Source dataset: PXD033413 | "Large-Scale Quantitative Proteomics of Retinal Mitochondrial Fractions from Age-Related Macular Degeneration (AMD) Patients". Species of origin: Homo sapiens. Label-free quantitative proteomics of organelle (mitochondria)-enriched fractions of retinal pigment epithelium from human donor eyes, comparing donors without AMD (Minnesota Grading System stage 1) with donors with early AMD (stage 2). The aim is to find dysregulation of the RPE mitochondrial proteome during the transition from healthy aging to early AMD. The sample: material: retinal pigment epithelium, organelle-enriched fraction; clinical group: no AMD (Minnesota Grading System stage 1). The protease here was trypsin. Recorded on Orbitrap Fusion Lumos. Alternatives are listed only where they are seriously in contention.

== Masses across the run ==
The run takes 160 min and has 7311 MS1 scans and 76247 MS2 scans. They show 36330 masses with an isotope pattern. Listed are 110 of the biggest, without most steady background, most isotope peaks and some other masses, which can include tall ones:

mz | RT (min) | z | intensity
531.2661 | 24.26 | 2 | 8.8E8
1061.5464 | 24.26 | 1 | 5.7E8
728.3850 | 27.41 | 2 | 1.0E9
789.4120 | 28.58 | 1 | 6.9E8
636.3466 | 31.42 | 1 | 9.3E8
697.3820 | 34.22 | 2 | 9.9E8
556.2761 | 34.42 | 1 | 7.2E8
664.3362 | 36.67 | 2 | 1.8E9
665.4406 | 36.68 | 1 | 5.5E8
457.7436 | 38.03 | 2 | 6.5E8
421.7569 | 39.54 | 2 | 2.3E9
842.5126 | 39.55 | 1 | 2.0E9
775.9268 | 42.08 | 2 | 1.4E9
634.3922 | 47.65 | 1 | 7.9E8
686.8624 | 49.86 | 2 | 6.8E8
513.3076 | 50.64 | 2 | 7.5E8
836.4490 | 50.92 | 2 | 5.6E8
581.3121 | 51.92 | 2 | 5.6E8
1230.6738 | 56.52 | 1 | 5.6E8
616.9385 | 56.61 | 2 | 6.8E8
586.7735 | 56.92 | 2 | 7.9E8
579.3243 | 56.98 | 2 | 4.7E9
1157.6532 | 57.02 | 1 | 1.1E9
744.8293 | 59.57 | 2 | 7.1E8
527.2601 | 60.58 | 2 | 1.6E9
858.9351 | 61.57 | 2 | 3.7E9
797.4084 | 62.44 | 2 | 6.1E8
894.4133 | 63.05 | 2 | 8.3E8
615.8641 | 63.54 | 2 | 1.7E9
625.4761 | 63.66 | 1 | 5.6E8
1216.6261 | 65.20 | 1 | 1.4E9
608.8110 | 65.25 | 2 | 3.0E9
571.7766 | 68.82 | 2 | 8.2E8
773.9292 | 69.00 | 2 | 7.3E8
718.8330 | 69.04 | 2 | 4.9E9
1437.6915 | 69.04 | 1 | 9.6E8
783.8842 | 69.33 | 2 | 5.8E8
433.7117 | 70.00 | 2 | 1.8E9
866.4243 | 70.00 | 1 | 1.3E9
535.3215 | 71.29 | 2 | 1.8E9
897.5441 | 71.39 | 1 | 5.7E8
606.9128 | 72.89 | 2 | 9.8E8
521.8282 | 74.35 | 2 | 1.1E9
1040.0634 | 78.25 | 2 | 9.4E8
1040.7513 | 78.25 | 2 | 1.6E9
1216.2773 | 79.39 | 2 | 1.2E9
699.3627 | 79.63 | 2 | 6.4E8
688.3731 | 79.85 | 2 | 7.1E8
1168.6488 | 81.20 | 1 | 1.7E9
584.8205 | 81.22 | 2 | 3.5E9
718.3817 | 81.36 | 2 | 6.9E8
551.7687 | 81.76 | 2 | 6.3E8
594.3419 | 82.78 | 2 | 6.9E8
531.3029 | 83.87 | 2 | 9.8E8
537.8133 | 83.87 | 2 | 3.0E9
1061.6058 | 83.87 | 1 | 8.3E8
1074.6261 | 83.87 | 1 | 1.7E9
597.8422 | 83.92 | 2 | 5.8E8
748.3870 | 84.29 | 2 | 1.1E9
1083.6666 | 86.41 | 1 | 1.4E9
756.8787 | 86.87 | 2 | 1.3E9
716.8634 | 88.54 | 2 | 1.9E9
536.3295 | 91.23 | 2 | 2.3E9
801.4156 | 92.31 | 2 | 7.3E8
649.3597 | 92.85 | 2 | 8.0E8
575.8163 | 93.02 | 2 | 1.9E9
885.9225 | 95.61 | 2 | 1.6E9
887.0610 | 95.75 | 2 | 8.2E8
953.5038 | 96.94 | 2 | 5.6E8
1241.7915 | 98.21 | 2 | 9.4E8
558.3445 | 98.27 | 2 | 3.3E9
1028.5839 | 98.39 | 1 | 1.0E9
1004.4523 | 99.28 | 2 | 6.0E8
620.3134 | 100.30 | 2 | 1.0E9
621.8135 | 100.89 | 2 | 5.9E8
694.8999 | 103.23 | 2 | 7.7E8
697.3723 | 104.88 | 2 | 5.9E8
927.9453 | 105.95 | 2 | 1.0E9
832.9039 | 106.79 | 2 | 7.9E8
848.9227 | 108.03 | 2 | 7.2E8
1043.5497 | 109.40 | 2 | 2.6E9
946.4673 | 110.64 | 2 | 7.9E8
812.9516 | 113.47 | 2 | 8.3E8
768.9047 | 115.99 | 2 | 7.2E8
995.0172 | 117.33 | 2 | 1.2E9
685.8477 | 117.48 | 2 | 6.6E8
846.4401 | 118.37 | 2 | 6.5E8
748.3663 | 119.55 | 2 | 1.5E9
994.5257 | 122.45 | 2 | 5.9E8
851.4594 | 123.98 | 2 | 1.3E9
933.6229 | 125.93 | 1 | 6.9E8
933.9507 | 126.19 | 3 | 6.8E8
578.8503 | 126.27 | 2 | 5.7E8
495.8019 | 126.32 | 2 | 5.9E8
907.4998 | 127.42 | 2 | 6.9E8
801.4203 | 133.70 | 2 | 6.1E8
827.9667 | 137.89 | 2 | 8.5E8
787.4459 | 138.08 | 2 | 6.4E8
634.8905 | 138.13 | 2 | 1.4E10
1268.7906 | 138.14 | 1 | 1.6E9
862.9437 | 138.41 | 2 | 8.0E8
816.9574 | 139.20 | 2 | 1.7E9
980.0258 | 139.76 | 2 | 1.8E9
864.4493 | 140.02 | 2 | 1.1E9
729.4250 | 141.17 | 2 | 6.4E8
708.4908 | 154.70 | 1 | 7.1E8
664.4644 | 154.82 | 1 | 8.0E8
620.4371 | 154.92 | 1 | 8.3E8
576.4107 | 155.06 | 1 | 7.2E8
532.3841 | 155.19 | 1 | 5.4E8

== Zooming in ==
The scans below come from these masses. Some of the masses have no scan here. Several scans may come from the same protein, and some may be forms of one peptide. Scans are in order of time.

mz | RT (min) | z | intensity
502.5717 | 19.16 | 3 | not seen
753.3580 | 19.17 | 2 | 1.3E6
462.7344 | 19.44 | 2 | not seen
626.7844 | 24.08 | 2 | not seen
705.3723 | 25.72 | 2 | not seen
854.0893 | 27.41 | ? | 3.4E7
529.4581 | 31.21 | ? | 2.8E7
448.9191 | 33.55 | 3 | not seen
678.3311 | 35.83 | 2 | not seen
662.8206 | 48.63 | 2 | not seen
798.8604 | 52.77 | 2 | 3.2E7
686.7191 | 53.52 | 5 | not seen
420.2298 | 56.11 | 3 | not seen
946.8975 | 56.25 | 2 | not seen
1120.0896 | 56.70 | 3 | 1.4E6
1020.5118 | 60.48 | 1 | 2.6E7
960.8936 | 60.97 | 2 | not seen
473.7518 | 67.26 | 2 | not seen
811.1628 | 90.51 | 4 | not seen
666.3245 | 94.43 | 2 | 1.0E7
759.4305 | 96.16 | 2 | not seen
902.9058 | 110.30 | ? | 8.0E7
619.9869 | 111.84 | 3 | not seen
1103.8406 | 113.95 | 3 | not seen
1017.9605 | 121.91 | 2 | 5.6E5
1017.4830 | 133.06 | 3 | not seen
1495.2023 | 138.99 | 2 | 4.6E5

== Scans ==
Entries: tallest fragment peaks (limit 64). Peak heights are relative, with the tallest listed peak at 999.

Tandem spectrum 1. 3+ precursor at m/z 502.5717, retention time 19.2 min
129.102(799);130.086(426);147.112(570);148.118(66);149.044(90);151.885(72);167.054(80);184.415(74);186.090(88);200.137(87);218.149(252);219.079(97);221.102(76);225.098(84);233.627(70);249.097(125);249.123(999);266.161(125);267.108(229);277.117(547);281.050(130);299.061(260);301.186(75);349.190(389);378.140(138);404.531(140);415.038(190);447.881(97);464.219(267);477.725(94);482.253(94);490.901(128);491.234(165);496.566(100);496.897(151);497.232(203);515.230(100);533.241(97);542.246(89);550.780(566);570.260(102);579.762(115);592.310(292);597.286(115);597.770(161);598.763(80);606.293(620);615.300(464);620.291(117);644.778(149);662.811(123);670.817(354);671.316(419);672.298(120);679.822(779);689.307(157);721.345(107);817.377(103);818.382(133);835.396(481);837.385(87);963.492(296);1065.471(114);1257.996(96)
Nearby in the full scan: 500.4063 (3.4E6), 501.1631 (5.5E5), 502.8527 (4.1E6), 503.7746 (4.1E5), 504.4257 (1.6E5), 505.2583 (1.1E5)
Assignments: 147.11: y1; 218.15: y2; 349.19: y3; 464.22: y4; 592.31: y5; 721.35: y6; 835.40: y7; 963.49: y8; 482.25: y8²⁺; 550.78: y9²⁺; 615.30: y10²⁺; 679.82: y11²⁺; 277.12: b2; 671.32: b5; 644.78: b10²⁺; 129.10: y1-H2O; 130.09: y1-NH3; 200.14: y2-H2O; 817.38: y7-H2O; 818.38: y7-NH3; 606.29: y10-H2O²⁺; 670.82: y11-H2O²⁺; 570.26: b9-H2O²⁺; 249.12: a2; 496.57: precursor-H2O³⁺; 496.90: precursor-NH3³⁺; 249.10: int(EH-H2O); 266.16: int(HK); 267.11: int(EH); 497.23: precursor-NH3³⁺ isotope
Assignment: FEEHKNEKDMAK
Match probability: 0.99

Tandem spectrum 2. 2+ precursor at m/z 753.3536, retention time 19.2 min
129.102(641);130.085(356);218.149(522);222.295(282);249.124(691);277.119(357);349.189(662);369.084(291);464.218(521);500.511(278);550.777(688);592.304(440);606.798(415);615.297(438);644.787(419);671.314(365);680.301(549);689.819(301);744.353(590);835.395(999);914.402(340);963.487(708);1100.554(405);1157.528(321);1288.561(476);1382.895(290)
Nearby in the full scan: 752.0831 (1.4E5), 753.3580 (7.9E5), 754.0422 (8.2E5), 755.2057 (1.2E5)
The same neutral mass as scan 1, in a different charge state and at about the same time. The peaks in common include scan 1's y2, y3, y4, y5, y7, y8, y9²⁺ and y10²⁺.
Assignments: 218.15: y2; 349.19: y3; 464.22: y4; 592.30: y5; 835.40: y7; 963.49: y8; 1100.55: y9; 550.78: y9²⁺; 615.30: y10²⁺; 277.12: b2; 671.31: b5; 914.40: b7; 1157.53: b9; 1288.56: b10; 644.79: b10²⁺; 680.30: b11²⁺; 129.10: y1-H2O; 130.09: y1-NH3; 606.80: y10-NH3²⁺; 249.12: a2; 744.35: precursor-H2O²⁺
Assignment: FEEHKNEKDMAK
Match probability: 0.99

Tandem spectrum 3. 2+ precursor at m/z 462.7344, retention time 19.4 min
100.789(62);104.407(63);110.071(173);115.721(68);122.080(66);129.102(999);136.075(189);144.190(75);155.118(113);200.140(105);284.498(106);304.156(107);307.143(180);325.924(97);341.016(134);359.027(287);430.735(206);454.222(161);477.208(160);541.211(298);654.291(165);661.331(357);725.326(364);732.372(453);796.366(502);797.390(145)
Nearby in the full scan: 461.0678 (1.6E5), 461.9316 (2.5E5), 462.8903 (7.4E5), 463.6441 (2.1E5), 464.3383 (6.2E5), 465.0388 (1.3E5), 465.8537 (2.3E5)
Assignments: 307.14: y2; 541.21: y4; 654.29: y5; 725.33: y6; 796.37: y7; 200.14: b2; 129.10: y1-H2O; 477.21: y4-CH4SO; 661.33: y6-CH4SO; 732.37: y7-CH4SO; 430.74: precursor-CH4SO²⁺; 454.22: precursor-NH3²⁺
Assignment: KAALSM[Oxidation]C[Carbamidomethyl]K
Match probability: 0.99

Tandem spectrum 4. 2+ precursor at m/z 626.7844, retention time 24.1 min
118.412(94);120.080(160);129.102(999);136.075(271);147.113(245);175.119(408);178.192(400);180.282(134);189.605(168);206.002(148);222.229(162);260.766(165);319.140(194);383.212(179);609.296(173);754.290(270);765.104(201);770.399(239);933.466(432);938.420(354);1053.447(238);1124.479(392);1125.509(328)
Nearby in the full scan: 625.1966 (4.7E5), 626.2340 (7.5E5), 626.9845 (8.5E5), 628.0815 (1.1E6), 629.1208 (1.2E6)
Assignments: 147.11: y1; 754.29: y6; 938.42: y8; 1053.45: y9; 1124.48: y10; 129.10: y1-H2O
Assignment: KADALSMDNC[Carbamidomethyl]K
Match probability: 0.99

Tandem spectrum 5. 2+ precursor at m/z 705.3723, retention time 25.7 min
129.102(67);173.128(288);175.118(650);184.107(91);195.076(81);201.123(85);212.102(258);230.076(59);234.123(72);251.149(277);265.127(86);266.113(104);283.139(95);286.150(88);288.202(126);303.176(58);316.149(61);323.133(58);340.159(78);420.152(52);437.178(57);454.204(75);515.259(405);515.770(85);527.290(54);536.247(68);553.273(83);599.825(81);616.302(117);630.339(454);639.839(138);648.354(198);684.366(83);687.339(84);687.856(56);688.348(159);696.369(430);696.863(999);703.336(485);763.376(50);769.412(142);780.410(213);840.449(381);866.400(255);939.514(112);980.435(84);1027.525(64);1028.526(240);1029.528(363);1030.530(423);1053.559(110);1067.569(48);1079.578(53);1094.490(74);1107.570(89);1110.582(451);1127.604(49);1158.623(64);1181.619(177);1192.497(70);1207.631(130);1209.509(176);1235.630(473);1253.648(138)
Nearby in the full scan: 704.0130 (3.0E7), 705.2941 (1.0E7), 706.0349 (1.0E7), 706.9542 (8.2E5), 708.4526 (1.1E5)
Assignments: 175.12: y1; 303.18: y2; 630.34: y5; 1127.60: y10; 599.83: y11²⁺; 648.35: y12²⁺; 212.10: b2; 283.14: b3; 340.16: b4; 454.20: b5; 553.27: b6; 780.41: b8; 1107.57: b11; 1235.63: b12; 286.15: y2-NH3; 769.41: y6-NH3; 840.45: y7-NH3; 939.51: y8-NH3; 1053.56: y9-NH3; 527.29: y9-NH3²⁺; 1110.58: y10-NH3; 1181.62: y11-NH3; 639.84: y12-NH3²⁺; 195.08: b2-NH3; 265.13: b3-H2O; 266.11: b3-NH3; 323.13: b4-NH3; 437.18: b5-NH3; 536.25: b6-NH3; 763.38: b8-NH3; 184.11: a2; 1079.58: a11; 1207.63: a12; 696.37: precursor-H2O²⁺; 696.86: precursor-NH3²⁺
Assignment: NPAGNVARPMVQR
Match probability: 0.99
Likely also present: SLDNNYSTPNER/2 at m/z 705.32, with 201.12: b2; 316.15: b3; 515.26: y4; 616.30: y5; 703.34: y6; 866.40: y7; 980.44: y8; 1094.49: y9; 1209.51: y10

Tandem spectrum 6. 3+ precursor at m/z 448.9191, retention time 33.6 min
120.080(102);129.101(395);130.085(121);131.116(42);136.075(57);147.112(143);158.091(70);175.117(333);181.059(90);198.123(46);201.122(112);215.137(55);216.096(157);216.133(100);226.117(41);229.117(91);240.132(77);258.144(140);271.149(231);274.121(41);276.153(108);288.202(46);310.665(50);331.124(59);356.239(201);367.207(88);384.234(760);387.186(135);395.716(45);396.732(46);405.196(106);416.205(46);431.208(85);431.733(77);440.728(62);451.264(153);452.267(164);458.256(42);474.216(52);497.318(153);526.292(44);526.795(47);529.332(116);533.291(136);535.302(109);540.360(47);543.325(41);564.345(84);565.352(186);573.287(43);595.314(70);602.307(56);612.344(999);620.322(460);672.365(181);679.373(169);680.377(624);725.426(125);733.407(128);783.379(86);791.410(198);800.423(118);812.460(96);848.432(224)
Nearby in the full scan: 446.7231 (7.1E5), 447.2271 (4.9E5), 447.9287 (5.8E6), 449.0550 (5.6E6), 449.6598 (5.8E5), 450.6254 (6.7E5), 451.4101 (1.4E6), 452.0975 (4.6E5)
Assignments: 147.11: y1; 276.15: y2; 405.20: y3; 533.29: y4; 620.32: y5; 310.67: y5²⁺; 733.41: y6; 367.21: y6²⁺; 848.43: y7; 271.15: b2; 384.23: b3; 497.32: b4; 612.34: b5; 725.43: b6; 812.46: b7; 535.30: b9²⁺; 129.10: y1-H2O; 130.09: y1-NH3; 258.14: y2-H2O; 387.19: y3-H2O; 602.31: y5-H2O; 416.21: y7-NH3²⁺; 595.31: b5-NH3; 526.29: b9-H2O²⁺; 356.24: a3; 198.12: int(SK-H2O); 201.12: int(LS); 216.13: int(SK); 229.12: int(LD); 458.26: int(LSKE); 474.22: int(SKEE); 526.80: b9-H2O²⁺ isotope
Assignment: RNLLDLSKEEK
Match probability: 0.99

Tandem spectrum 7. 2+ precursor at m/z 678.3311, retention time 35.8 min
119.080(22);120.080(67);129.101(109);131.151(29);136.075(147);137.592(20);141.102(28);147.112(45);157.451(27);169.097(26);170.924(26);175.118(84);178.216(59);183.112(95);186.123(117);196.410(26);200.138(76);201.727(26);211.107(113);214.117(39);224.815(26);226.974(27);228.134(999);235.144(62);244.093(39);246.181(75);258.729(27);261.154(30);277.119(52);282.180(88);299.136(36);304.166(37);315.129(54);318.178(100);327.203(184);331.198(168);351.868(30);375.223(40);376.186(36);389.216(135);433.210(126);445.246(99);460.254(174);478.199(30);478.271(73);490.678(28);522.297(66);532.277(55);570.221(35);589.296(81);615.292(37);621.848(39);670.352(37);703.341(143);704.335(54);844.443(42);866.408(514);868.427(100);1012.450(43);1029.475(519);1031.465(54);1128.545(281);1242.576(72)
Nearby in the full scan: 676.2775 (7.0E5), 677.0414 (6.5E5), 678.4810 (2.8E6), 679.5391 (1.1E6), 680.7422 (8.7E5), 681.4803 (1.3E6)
Assignments: 147.11: y1; 261.15: y2; 318.18: y3; 389.22: y4; 460.25: y5; 589.30: y6; 703.34: y7; 866.41: y8; 1029.48: y9; 1128.55: y10; 1242.58: y11; 228.13: b2; 327.20: b3; 129.10: y1-H2O; 1012.45: y9-NH3; 211.11: b2-NH3; 200.14: a2; 186.12: int(NV-CO); 214.12: int(NV); 244.09: int(NE); 315.13: int(NEA); 570.22: int(YYNE); 136.08: immonium Y
Assignment: INVYYNEAAGNK
Match probability: 0.99

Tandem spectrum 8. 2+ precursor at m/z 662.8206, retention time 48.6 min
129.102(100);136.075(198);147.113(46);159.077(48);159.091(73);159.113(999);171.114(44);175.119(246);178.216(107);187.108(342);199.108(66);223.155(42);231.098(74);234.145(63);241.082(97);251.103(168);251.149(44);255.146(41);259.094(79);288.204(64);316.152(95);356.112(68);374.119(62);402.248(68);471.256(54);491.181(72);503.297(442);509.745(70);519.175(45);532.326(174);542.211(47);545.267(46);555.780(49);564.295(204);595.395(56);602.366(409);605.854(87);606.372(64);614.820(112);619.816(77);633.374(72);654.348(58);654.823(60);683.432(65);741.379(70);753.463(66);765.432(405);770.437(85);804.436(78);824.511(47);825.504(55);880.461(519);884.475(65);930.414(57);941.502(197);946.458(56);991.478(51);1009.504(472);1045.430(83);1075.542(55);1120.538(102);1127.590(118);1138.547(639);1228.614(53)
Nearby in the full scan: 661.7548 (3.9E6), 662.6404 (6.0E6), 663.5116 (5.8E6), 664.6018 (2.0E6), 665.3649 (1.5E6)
Assignments: 175.12: y1; 288.20: y2; 402.25: y3; 503.30: y4; 602.37: y5; 765.43: y6; 880.46: y7; 1009.50: y8; 1138.55: y9; 187.11: b2; 316.15: b3; 991.48: y8-H2O; 1120.54: y9-H2O; 542.21: b5-H2O; 159.11: a2; 231.10: int(EE-CO); 241.08: int(EE-H2O); 259.09: int(EE); 356.11: int(EED-H2O); 374.12: int(EED); 136.08: immonium Y
Assignment: SVEEDYVTNIR
Match probability: 0.99

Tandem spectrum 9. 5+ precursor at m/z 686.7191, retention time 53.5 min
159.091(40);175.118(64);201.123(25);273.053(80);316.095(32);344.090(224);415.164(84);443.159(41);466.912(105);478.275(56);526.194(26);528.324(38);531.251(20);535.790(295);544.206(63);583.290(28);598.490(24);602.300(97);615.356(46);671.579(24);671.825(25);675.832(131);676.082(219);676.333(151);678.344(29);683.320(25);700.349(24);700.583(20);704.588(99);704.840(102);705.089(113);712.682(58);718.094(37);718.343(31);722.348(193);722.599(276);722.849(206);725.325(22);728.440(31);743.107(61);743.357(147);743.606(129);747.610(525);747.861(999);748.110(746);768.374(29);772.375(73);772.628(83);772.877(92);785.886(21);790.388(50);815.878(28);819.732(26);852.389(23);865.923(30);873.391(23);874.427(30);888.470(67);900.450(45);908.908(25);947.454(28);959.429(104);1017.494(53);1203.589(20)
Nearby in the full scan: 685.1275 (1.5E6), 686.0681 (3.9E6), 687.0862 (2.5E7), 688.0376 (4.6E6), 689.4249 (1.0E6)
Assignments: 175.12: y1; 478.28: y7²⁺; 535.79: y8²⁺; 466.91: y11³⁺; 874.43: y14²⁺; 583.29: y14³⁺; 712.68: y17³⁺; 819.73: y20³⁺; 273.05: b2; 344.09: b3; 443.16: b4; 544.21: b5; 865.92: y14-NH3²⁺; 947.45: y15-NH3²⁺; 526.19: b5-H2O; 316.10: a3; 415.16: a4; 683.32: precursor-NH3⁵⁺; 159.09: immonium W
Assignment: C[Pyro-carbamidomethyl]EAVTADSRPHSPQYPHDGRDDREVWPLR
Match probability: 0.40
Alternatives: something else (confidence 0.60)

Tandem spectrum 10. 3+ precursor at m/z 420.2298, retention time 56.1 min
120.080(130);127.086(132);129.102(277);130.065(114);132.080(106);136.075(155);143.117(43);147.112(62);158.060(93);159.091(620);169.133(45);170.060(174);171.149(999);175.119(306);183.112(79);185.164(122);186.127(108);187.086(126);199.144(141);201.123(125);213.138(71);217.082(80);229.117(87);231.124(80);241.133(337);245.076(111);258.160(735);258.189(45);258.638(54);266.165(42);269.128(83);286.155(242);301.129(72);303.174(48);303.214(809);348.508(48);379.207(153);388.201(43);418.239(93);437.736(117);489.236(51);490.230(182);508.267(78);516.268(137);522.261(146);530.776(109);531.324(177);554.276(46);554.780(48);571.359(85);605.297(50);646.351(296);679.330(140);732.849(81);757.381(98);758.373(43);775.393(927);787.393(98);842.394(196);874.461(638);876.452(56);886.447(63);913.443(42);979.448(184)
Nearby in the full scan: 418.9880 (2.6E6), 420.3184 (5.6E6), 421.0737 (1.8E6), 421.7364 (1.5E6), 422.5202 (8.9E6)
Assignments: 175.12: y1; 303.21: y2; 418.24: y3; 531.32: y4; 266.17: y4²⁺; 646.35: y5; 775.39: y6; 388.20: y6²⁺; 874.46: y7; 437.74: y7²⁺; 530.78: y8²⁺; 199.14: b2; 757.38: y6-H2O; 758.37: y6-NH3; 522.26: y8-NH3²⁺; 171.15: a2; 201.12: int(VE-CO); 217.08: int(ED-CO); 229.12: int(VE); 245.08: int(ED); 258.16: int(VW-CO); 286.16: int(VW); 159.09: immonium W
Assignment: VVWVEDLDKR
Match probability: 0.99

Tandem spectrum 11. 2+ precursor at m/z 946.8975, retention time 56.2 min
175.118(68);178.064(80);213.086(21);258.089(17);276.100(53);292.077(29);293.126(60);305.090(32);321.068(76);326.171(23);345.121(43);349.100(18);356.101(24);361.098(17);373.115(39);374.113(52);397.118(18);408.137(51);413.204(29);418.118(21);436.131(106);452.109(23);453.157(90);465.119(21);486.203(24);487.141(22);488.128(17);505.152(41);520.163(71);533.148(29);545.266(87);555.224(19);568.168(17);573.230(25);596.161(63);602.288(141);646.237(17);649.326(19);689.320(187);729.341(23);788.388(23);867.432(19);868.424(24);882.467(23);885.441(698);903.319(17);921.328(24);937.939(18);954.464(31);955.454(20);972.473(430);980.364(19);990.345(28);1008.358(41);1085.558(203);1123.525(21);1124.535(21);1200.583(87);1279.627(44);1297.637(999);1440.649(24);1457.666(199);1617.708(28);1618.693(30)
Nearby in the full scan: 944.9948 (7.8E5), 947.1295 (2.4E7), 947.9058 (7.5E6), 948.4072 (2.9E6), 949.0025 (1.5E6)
Assignments: 175.12: y1; 545.27: y5; 602.29: y6; 689.32: y7; 788.39: y8; 885.44: y9; 972.47: y10; 1085.56: y11; 1200.58: y12; 1297.64: y13; 649.33: y13²⁺; 1457.67: y14; 729.34: y14²⁺; 1617.71: y15; 276.10: b3; 436.13: b4; 596.16: b5; 921.33: b8; 1008.36: b9; 867.43: y9-H2O; 954.46: y10-H2O; 955.45: y10-NH3; 1279.63: y13-H2O; 1440.65: y14-NH3; 258.09: b3-H2O; 418.12: b4-H2O; 903.32: b8-H2O; 990.35: b9-H2O; 408.14: a4; 568.17: a5; 980.36: a9; 213.09: int(PD); 292.08: int(MC[Carbamidomethyl]); 321.07: int(C[Carbamidomethyl]C[Carbamidomethyl]); 326.17: int(PDL); 349.10: int(GMC[Carbamidomethyl]); 373.12: int(C[Carbamidomethyl]PD); 413.20: int(PDLS); 452.11: int(MC[Carbamidomethyl]C[Carbamidomethyl]); 486.20: int(C[Carbamidomethyl]PDL); 533.15: int(C[Carbamidomethyl]C[Carbamidomethyl]PD)
Assignment: SGMC[Carbamidomethyl]C[Carbamidomethyl]PDLSPVSGPGTDR
Match probability: 0.99

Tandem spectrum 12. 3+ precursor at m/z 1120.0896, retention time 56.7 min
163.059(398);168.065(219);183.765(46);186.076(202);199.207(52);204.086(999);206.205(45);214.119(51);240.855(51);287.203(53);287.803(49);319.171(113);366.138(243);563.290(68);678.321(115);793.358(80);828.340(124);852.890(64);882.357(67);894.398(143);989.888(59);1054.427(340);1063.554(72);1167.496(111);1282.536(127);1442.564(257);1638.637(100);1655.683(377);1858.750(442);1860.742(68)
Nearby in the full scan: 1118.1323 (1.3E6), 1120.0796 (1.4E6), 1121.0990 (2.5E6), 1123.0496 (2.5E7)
Assignments: 319.17: y3; 563.29: y5; 678.32: y6; 793.36: y7; 894.40: y8; 1054.43: y9; 1167.50: y10; 1282.54: y11; 1442.56: y12; 214.12: b2; 168.07: HexNAc-2H2O; 186.08: HexNAc-H2O; 204.09: HexNAc; 366.14: HexHexNAc; 828.34: Y0²⁺; 1655.68: Y0; 1858.75: Y1
Assignment: N[Glycan:HexNAc2Hex8]VC[Carbamidomethyl]DIC[Carbamidomethyl]TDDLMGSR
Match probability: 0.90

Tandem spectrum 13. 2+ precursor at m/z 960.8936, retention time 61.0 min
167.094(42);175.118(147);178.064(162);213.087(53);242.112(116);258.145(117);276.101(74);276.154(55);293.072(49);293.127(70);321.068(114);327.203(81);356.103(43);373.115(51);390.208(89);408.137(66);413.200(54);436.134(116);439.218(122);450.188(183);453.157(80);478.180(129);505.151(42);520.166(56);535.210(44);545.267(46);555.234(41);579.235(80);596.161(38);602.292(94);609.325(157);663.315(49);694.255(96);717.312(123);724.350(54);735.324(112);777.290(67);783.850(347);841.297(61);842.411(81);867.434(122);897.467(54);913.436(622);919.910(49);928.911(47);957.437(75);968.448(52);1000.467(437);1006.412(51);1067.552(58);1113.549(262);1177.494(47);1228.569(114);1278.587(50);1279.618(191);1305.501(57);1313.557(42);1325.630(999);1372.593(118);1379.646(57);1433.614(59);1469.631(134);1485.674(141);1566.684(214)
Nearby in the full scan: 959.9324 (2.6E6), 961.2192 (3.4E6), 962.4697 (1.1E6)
Relative to scan 11, the neutral mass is about 27.99 Da heavier. Shared peaks include scan 11's b3, b4, b5, y1, y5 and y6. Moved by the same mass: scan 11's y7 to 717.31, y9 to 913.44, y10 to 1000.47, y11 to 1113.55, y12 to 1228.57.
Assignments: 175.12: y1; 545.27: y5; 602.29: y6; 717.31: y7; 913.44: y9; 1000.47: y10; 1113.55: y11; 1228.57: y12; 1325.63: y13; 663.32: y13²⁺; 1485.67: y14; 276.10: b3; 436.13: b4; 596.16: b5; 408.14: a4; 213.09: int(PD); 293.07: int(C[Carbamidomethyl]C[Carbamidomethyl]-CO); 321.07: int(C[Carbamidomethyl]C[Carbamidomethyl]); 373.12: int(C[Carbamidomethyl]PD); 413.20: int(PDLS); 609.33: int(PDLSPV)
Assignment: SGMC[Carbamidomethyl]C[Carbamidomethyl]PDLSPVS[Formyl]GPGTDR
Match probability: 0.90

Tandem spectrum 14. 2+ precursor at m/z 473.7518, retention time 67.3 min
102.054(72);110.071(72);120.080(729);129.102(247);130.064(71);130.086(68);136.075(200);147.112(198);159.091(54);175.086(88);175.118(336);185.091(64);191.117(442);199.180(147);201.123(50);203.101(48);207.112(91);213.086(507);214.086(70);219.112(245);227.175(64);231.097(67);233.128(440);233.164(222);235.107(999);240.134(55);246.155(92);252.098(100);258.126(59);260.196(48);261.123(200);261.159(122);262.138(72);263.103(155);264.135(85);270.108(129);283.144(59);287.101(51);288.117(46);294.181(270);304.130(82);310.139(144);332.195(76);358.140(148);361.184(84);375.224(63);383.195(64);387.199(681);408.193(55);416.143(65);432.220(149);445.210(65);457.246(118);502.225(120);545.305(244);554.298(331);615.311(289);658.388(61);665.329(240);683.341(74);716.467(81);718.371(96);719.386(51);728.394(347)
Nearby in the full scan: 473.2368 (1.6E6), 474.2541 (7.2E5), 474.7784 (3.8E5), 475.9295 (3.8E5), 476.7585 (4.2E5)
Assignments: 175.12: y1; 387.20: y3; 502.23: y4; 615.31: y5; 728.39: y6; 219.11: b2; 332.20: b3; 191.12: a2; 120.08: immonium F
Assignment: AFLLDPDR
Match probability: 0.98

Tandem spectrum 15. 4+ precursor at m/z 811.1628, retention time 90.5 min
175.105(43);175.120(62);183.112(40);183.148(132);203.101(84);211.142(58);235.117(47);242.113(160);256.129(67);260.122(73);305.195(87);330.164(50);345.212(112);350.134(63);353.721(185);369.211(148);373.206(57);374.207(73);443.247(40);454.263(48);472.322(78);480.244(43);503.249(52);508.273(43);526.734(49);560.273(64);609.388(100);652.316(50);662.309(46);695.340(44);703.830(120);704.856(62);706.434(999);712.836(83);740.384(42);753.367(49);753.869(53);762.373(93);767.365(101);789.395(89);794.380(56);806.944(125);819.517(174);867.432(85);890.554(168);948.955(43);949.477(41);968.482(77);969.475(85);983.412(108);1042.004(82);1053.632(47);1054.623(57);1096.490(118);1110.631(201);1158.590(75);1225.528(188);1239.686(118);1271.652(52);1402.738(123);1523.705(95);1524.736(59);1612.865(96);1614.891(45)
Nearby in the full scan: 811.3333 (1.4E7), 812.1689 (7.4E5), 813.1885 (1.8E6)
Assignments: nothing assigned
Assignment: no peptide assigned

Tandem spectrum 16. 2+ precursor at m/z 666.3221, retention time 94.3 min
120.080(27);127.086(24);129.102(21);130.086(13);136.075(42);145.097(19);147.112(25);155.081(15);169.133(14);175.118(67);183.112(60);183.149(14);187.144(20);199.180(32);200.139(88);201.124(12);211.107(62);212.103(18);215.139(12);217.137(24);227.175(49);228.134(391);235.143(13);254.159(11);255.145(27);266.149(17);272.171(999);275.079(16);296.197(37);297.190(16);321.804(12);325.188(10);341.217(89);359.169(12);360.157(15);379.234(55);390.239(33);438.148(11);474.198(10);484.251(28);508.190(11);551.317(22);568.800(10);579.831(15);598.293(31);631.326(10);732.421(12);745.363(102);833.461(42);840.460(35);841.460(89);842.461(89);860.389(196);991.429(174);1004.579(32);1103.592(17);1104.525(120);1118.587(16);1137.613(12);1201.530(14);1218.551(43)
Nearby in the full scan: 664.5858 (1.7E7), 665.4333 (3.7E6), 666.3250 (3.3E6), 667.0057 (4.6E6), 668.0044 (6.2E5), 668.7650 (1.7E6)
Assignments: 175.12: y1; 272.17: y2; 484.25: y4; 598.29: y5; 745.36: y6; 860.39: y7; 991.43: y8; 1218.55: y10; 228.13: b2; 341.22: b3; 254.16: y2-H2O; 255.15: y2-NH3; 1201.53: y10-NH3; 211.11: b2-NH3; 200.14: a2; 212.10: int(NP); 359.17: int(FNP); 360.16: int(LMD); 474.20: int(NLMD); 120.08: immonium F
Assignment: INLMDFNPDPR
Match probability: 0.99

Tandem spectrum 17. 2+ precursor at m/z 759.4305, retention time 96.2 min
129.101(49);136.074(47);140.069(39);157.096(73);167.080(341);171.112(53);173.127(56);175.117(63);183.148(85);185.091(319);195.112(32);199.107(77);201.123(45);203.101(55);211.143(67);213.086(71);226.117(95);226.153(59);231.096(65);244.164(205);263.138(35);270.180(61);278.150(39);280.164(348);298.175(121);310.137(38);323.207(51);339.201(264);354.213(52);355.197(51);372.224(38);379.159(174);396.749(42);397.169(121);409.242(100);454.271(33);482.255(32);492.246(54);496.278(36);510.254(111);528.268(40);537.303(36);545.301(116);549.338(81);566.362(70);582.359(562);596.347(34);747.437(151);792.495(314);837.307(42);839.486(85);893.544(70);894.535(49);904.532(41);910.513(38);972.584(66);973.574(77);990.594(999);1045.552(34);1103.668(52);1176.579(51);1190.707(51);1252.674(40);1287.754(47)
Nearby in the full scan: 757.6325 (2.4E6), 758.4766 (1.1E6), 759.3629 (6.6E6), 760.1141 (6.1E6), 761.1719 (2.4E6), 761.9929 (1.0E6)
Assignments: 244.16: y2; 372.22: y3; 582.36: y5; 792.50: y7; 396.75: y7²⁺; 893.54: y8; 990.59: y9; 1103.67: y10; 1190.71: y11; 1287.75: y12; 231.10: b2; 528.27: b5; 129.10: y1-H2O; 226.15: y2-H2O; 354.21: y3-H2O; 355.20: y3-NH3; 972.58: y9-H2O; 973.57: y9-NH3; 213.09: b2-H2O; 310.14: b3-H2O; 397.17: b4-H2O; 510.25: b5-H2O; 203.10: a2; 157.10: int(PS-CO); 167.08: int(PS-H2O); 171.11: int(TP-CO); 173.13: int(SL-CO); 183.15: int(LP-CO); 185.09: int(PS); 199.11: int(TP); 201.12: int(SL); 211.14: int(LP); 226.12: int(QP); 280.16: int(PSL-H2O); 298.18: int(PSL); 339.20: int(PLQ); 409.24: int(LPTP); 496.28: int(PSLPT); 549.34: int(PIPLQ)
Assignment: ETPSLPTPIPLQPK
Match probability: 0.99

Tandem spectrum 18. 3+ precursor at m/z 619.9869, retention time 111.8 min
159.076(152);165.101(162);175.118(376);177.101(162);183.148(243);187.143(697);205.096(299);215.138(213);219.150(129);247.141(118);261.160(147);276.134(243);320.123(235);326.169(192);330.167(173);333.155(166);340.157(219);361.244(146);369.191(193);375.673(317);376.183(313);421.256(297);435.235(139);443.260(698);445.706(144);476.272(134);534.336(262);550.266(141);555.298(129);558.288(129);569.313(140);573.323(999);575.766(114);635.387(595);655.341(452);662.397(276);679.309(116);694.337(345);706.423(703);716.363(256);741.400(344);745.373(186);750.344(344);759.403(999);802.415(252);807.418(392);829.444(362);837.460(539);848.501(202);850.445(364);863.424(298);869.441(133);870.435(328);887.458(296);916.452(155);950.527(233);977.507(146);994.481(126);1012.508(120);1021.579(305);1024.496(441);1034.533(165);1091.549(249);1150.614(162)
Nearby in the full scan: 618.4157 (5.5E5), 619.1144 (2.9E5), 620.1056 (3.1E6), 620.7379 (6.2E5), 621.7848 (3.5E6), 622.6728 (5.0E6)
Assignments: 175.12: y1; 421.26: y3; 534.34: y4; 635.39: y5; 706.42: y6; 837.46: y7; 1021.58: y9; 1150.61: y10; 745.37: y13²⁺; 850.45: y15²⁺; 159.08: b2; 445.71: b9-H2O²⁺
Assignment: GTPLSDHEALMATLFVR
Match probability: 0.99
Likely also present: FGFQWPDTLK/2 at m/z 619.81, with 205.10: b2; 361.24: y3; 476.27: y4; 573.32: y5; 759.40: y6; 887.46: y7; 1034.53: y8; 1091.55: y9

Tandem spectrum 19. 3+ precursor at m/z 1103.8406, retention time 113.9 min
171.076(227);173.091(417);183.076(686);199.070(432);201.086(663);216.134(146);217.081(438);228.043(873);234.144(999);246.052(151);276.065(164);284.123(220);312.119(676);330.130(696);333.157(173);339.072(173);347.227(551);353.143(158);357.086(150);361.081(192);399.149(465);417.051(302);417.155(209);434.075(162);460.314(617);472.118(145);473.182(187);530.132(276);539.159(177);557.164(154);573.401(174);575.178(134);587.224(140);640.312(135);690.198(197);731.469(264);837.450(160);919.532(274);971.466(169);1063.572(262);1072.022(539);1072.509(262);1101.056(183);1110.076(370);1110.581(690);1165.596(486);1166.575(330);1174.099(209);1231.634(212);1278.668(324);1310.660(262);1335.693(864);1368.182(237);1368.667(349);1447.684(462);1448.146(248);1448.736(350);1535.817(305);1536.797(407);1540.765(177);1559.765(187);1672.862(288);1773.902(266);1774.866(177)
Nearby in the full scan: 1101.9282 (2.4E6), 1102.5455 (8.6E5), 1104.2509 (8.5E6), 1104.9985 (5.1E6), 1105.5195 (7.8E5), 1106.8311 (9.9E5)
Assignments: 234.14: y2; 347.23: y3; 460.31: y4; 573.40: y5; 731.47: y7; 919.53: y9; 1063.57: y11; 1278.67: y14; 1335.69: y15; 1535.82: y17; 1672.86: y18; 1773.90: y19; 1110.08: y23²⁺; 1174.10: y24²⁺; 1310.66: y26²⁺; 1368.18: y27²⁺; 199.07: b2; 575.18: b5; 690.20: b6; 216.13: y2-H2O; 1101.06: y23-H2O²⁺; 1165.60: y24-NH3²⁺; 557.16: b5-H2O; 171.08: a2; 333.16: int(QGF); 1110.58: y23²⁺ isotope
Assignment: [Glu->pyro-Glu]-ESESC[Carbamidomethyl]DC[Carbamidomethyl]LQGFQLTHSLGGGTGSGMGTLLISK
Match probability: 0.35
Alternatives: something else (confidence 0.65)

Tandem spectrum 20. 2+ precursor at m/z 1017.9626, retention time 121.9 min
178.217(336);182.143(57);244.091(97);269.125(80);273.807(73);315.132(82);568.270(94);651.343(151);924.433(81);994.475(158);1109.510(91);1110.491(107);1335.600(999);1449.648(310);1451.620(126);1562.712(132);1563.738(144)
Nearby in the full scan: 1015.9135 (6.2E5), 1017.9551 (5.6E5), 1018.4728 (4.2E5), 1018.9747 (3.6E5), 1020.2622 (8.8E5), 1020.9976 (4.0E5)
Assignments: 651.34: y5; 994.48: y8; 1109.51: y9; 1335.60: y11; 1449.65: y12; 1562.71: y13; 269.13: b3-H2O; 568.27: b6-H2O; 244.09: int(QD)
Assignment: GTQDALNPEDEVDEFLSR
Match probability: 0.90

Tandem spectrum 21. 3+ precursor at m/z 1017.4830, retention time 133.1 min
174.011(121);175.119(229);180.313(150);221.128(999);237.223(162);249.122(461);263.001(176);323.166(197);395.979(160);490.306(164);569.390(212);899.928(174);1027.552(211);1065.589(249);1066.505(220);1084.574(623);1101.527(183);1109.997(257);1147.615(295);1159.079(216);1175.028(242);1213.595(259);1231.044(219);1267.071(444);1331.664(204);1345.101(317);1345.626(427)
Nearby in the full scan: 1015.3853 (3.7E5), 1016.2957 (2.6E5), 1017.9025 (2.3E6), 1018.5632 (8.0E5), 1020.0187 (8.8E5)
Assignments: 175.12: y1; 1027.55: y8; 1084.57: y9; 1213.60: y10; 899.93: y15²⁺; 1110.00: y19²⁺; 1267.07: y22²⁺; 1345.10: y24²⁺; 249.12: b2; 1066.51: b10; 1101.53: y19-NH3²⁺; 221.13: a2
Assignment: TFLGVGQESFGEVDFSHEGPAFLTWHR
Match probability: 0.90

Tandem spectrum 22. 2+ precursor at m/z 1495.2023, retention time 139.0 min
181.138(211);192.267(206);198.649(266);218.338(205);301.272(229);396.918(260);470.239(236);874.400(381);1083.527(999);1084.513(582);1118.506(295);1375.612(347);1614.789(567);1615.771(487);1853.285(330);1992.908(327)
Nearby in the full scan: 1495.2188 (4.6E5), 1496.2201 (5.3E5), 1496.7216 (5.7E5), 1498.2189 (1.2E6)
Assignments: 1083.53: y9; 1614.79: y14; 874.40: b7; 1118.51: b9; 1375.61: b11
Assignment: LEKDMQEMLQEPSFSLPYWNFATGK
Match probability: 0.60
Alternatives: something else (confidence 0.40)

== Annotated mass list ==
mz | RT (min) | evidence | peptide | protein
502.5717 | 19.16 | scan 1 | FEEHKNEKDMAK | NDUFB9
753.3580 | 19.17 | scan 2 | FEEHKNEKDMAK | NDUFB9
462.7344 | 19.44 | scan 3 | KAALSM[Oxidation]C[Carbamidomethyl]K | PTGDS
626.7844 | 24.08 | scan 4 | KADALSMDNC[Carbamidomethyl]K | DNAJB14
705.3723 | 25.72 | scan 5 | NPAGNVARPMVQR | TYRP1
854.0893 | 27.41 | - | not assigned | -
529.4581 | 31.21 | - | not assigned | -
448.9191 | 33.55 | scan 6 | RNLLDLSKEEK | TYRP1
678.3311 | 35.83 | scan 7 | INVYYNEAAGNK | TUBB2A
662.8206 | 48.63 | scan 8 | SVEEDYVTNIR | DNAJB14
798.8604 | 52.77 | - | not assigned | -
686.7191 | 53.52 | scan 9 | C[Pyro-carbamidomethyl]EAVTADSRPHSPQYPHDGRDDREVWPLR (only a guess) | TYRP1, if the peptide is right
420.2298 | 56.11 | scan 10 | VVWVEDLDKR | DDX3Y
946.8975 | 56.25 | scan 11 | SGMC[Carbamidomethyl]C[Carbamidomethyl]PDLSPVSGPGTDR | TYRP1
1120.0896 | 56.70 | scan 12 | N[Glycan:HexNAc2Hex8]VC[Carbamidomethyl]DIC[Carbamidomethyl]TDDLMGSR | TYRP1
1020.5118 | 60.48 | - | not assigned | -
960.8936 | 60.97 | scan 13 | SGMC[Carbamidomethyl]C[Carbamidomethyl]PDLSPVS[Formyl]GPGTDR | TYRP1
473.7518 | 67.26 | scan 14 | AFLLDPDR | HGH1
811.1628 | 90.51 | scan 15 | not assigned | -
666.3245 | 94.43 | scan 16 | INLMDFNPDPR | SLC5A5
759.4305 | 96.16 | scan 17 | ETPSLPTPIPLQPK | CNGB1
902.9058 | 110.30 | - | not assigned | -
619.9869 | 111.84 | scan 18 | GTPLSDHEALMATLFVR | SMPD2
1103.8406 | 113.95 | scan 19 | [Glu->pyro-Glu]-ESESC[Carbamidomethyl]DC[Carbamidomethyl]LQGFQLTHSLGGGTGSGMGTLLISK (only a guess) | TUBB2A (or a close relative), if the peptide is right
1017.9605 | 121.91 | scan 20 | GTQDALNPEDEVDEFLSR | ADCY6
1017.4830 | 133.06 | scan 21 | TFLGVGQESFGEVDFSHEGPAFLTWHR | TYRP1
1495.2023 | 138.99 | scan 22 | LEKDMQEMLQEPSFSLPYWNFATGK (uncertain) | TYRP1, if the peptide is right

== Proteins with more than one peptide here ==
- Scans 4 and 8: 2 peptides of DnaJ homolog subfamily B member 14 (DNAJB14, Q8TBM8). These scans cover residues 319-329 and 357-367 of its 379 residues.
- Scans 5, 6, 11, 12, 13 and 21: 5 peptides of 5,6-dihydroxyindole-2-carboxylic acid oxidase (TYRP1, P17643). These scans cover residues 38-55, 131-141, 199-225, 256-269 and 314-326 of its 537 residues. Scans 9 and 22 may belong here too.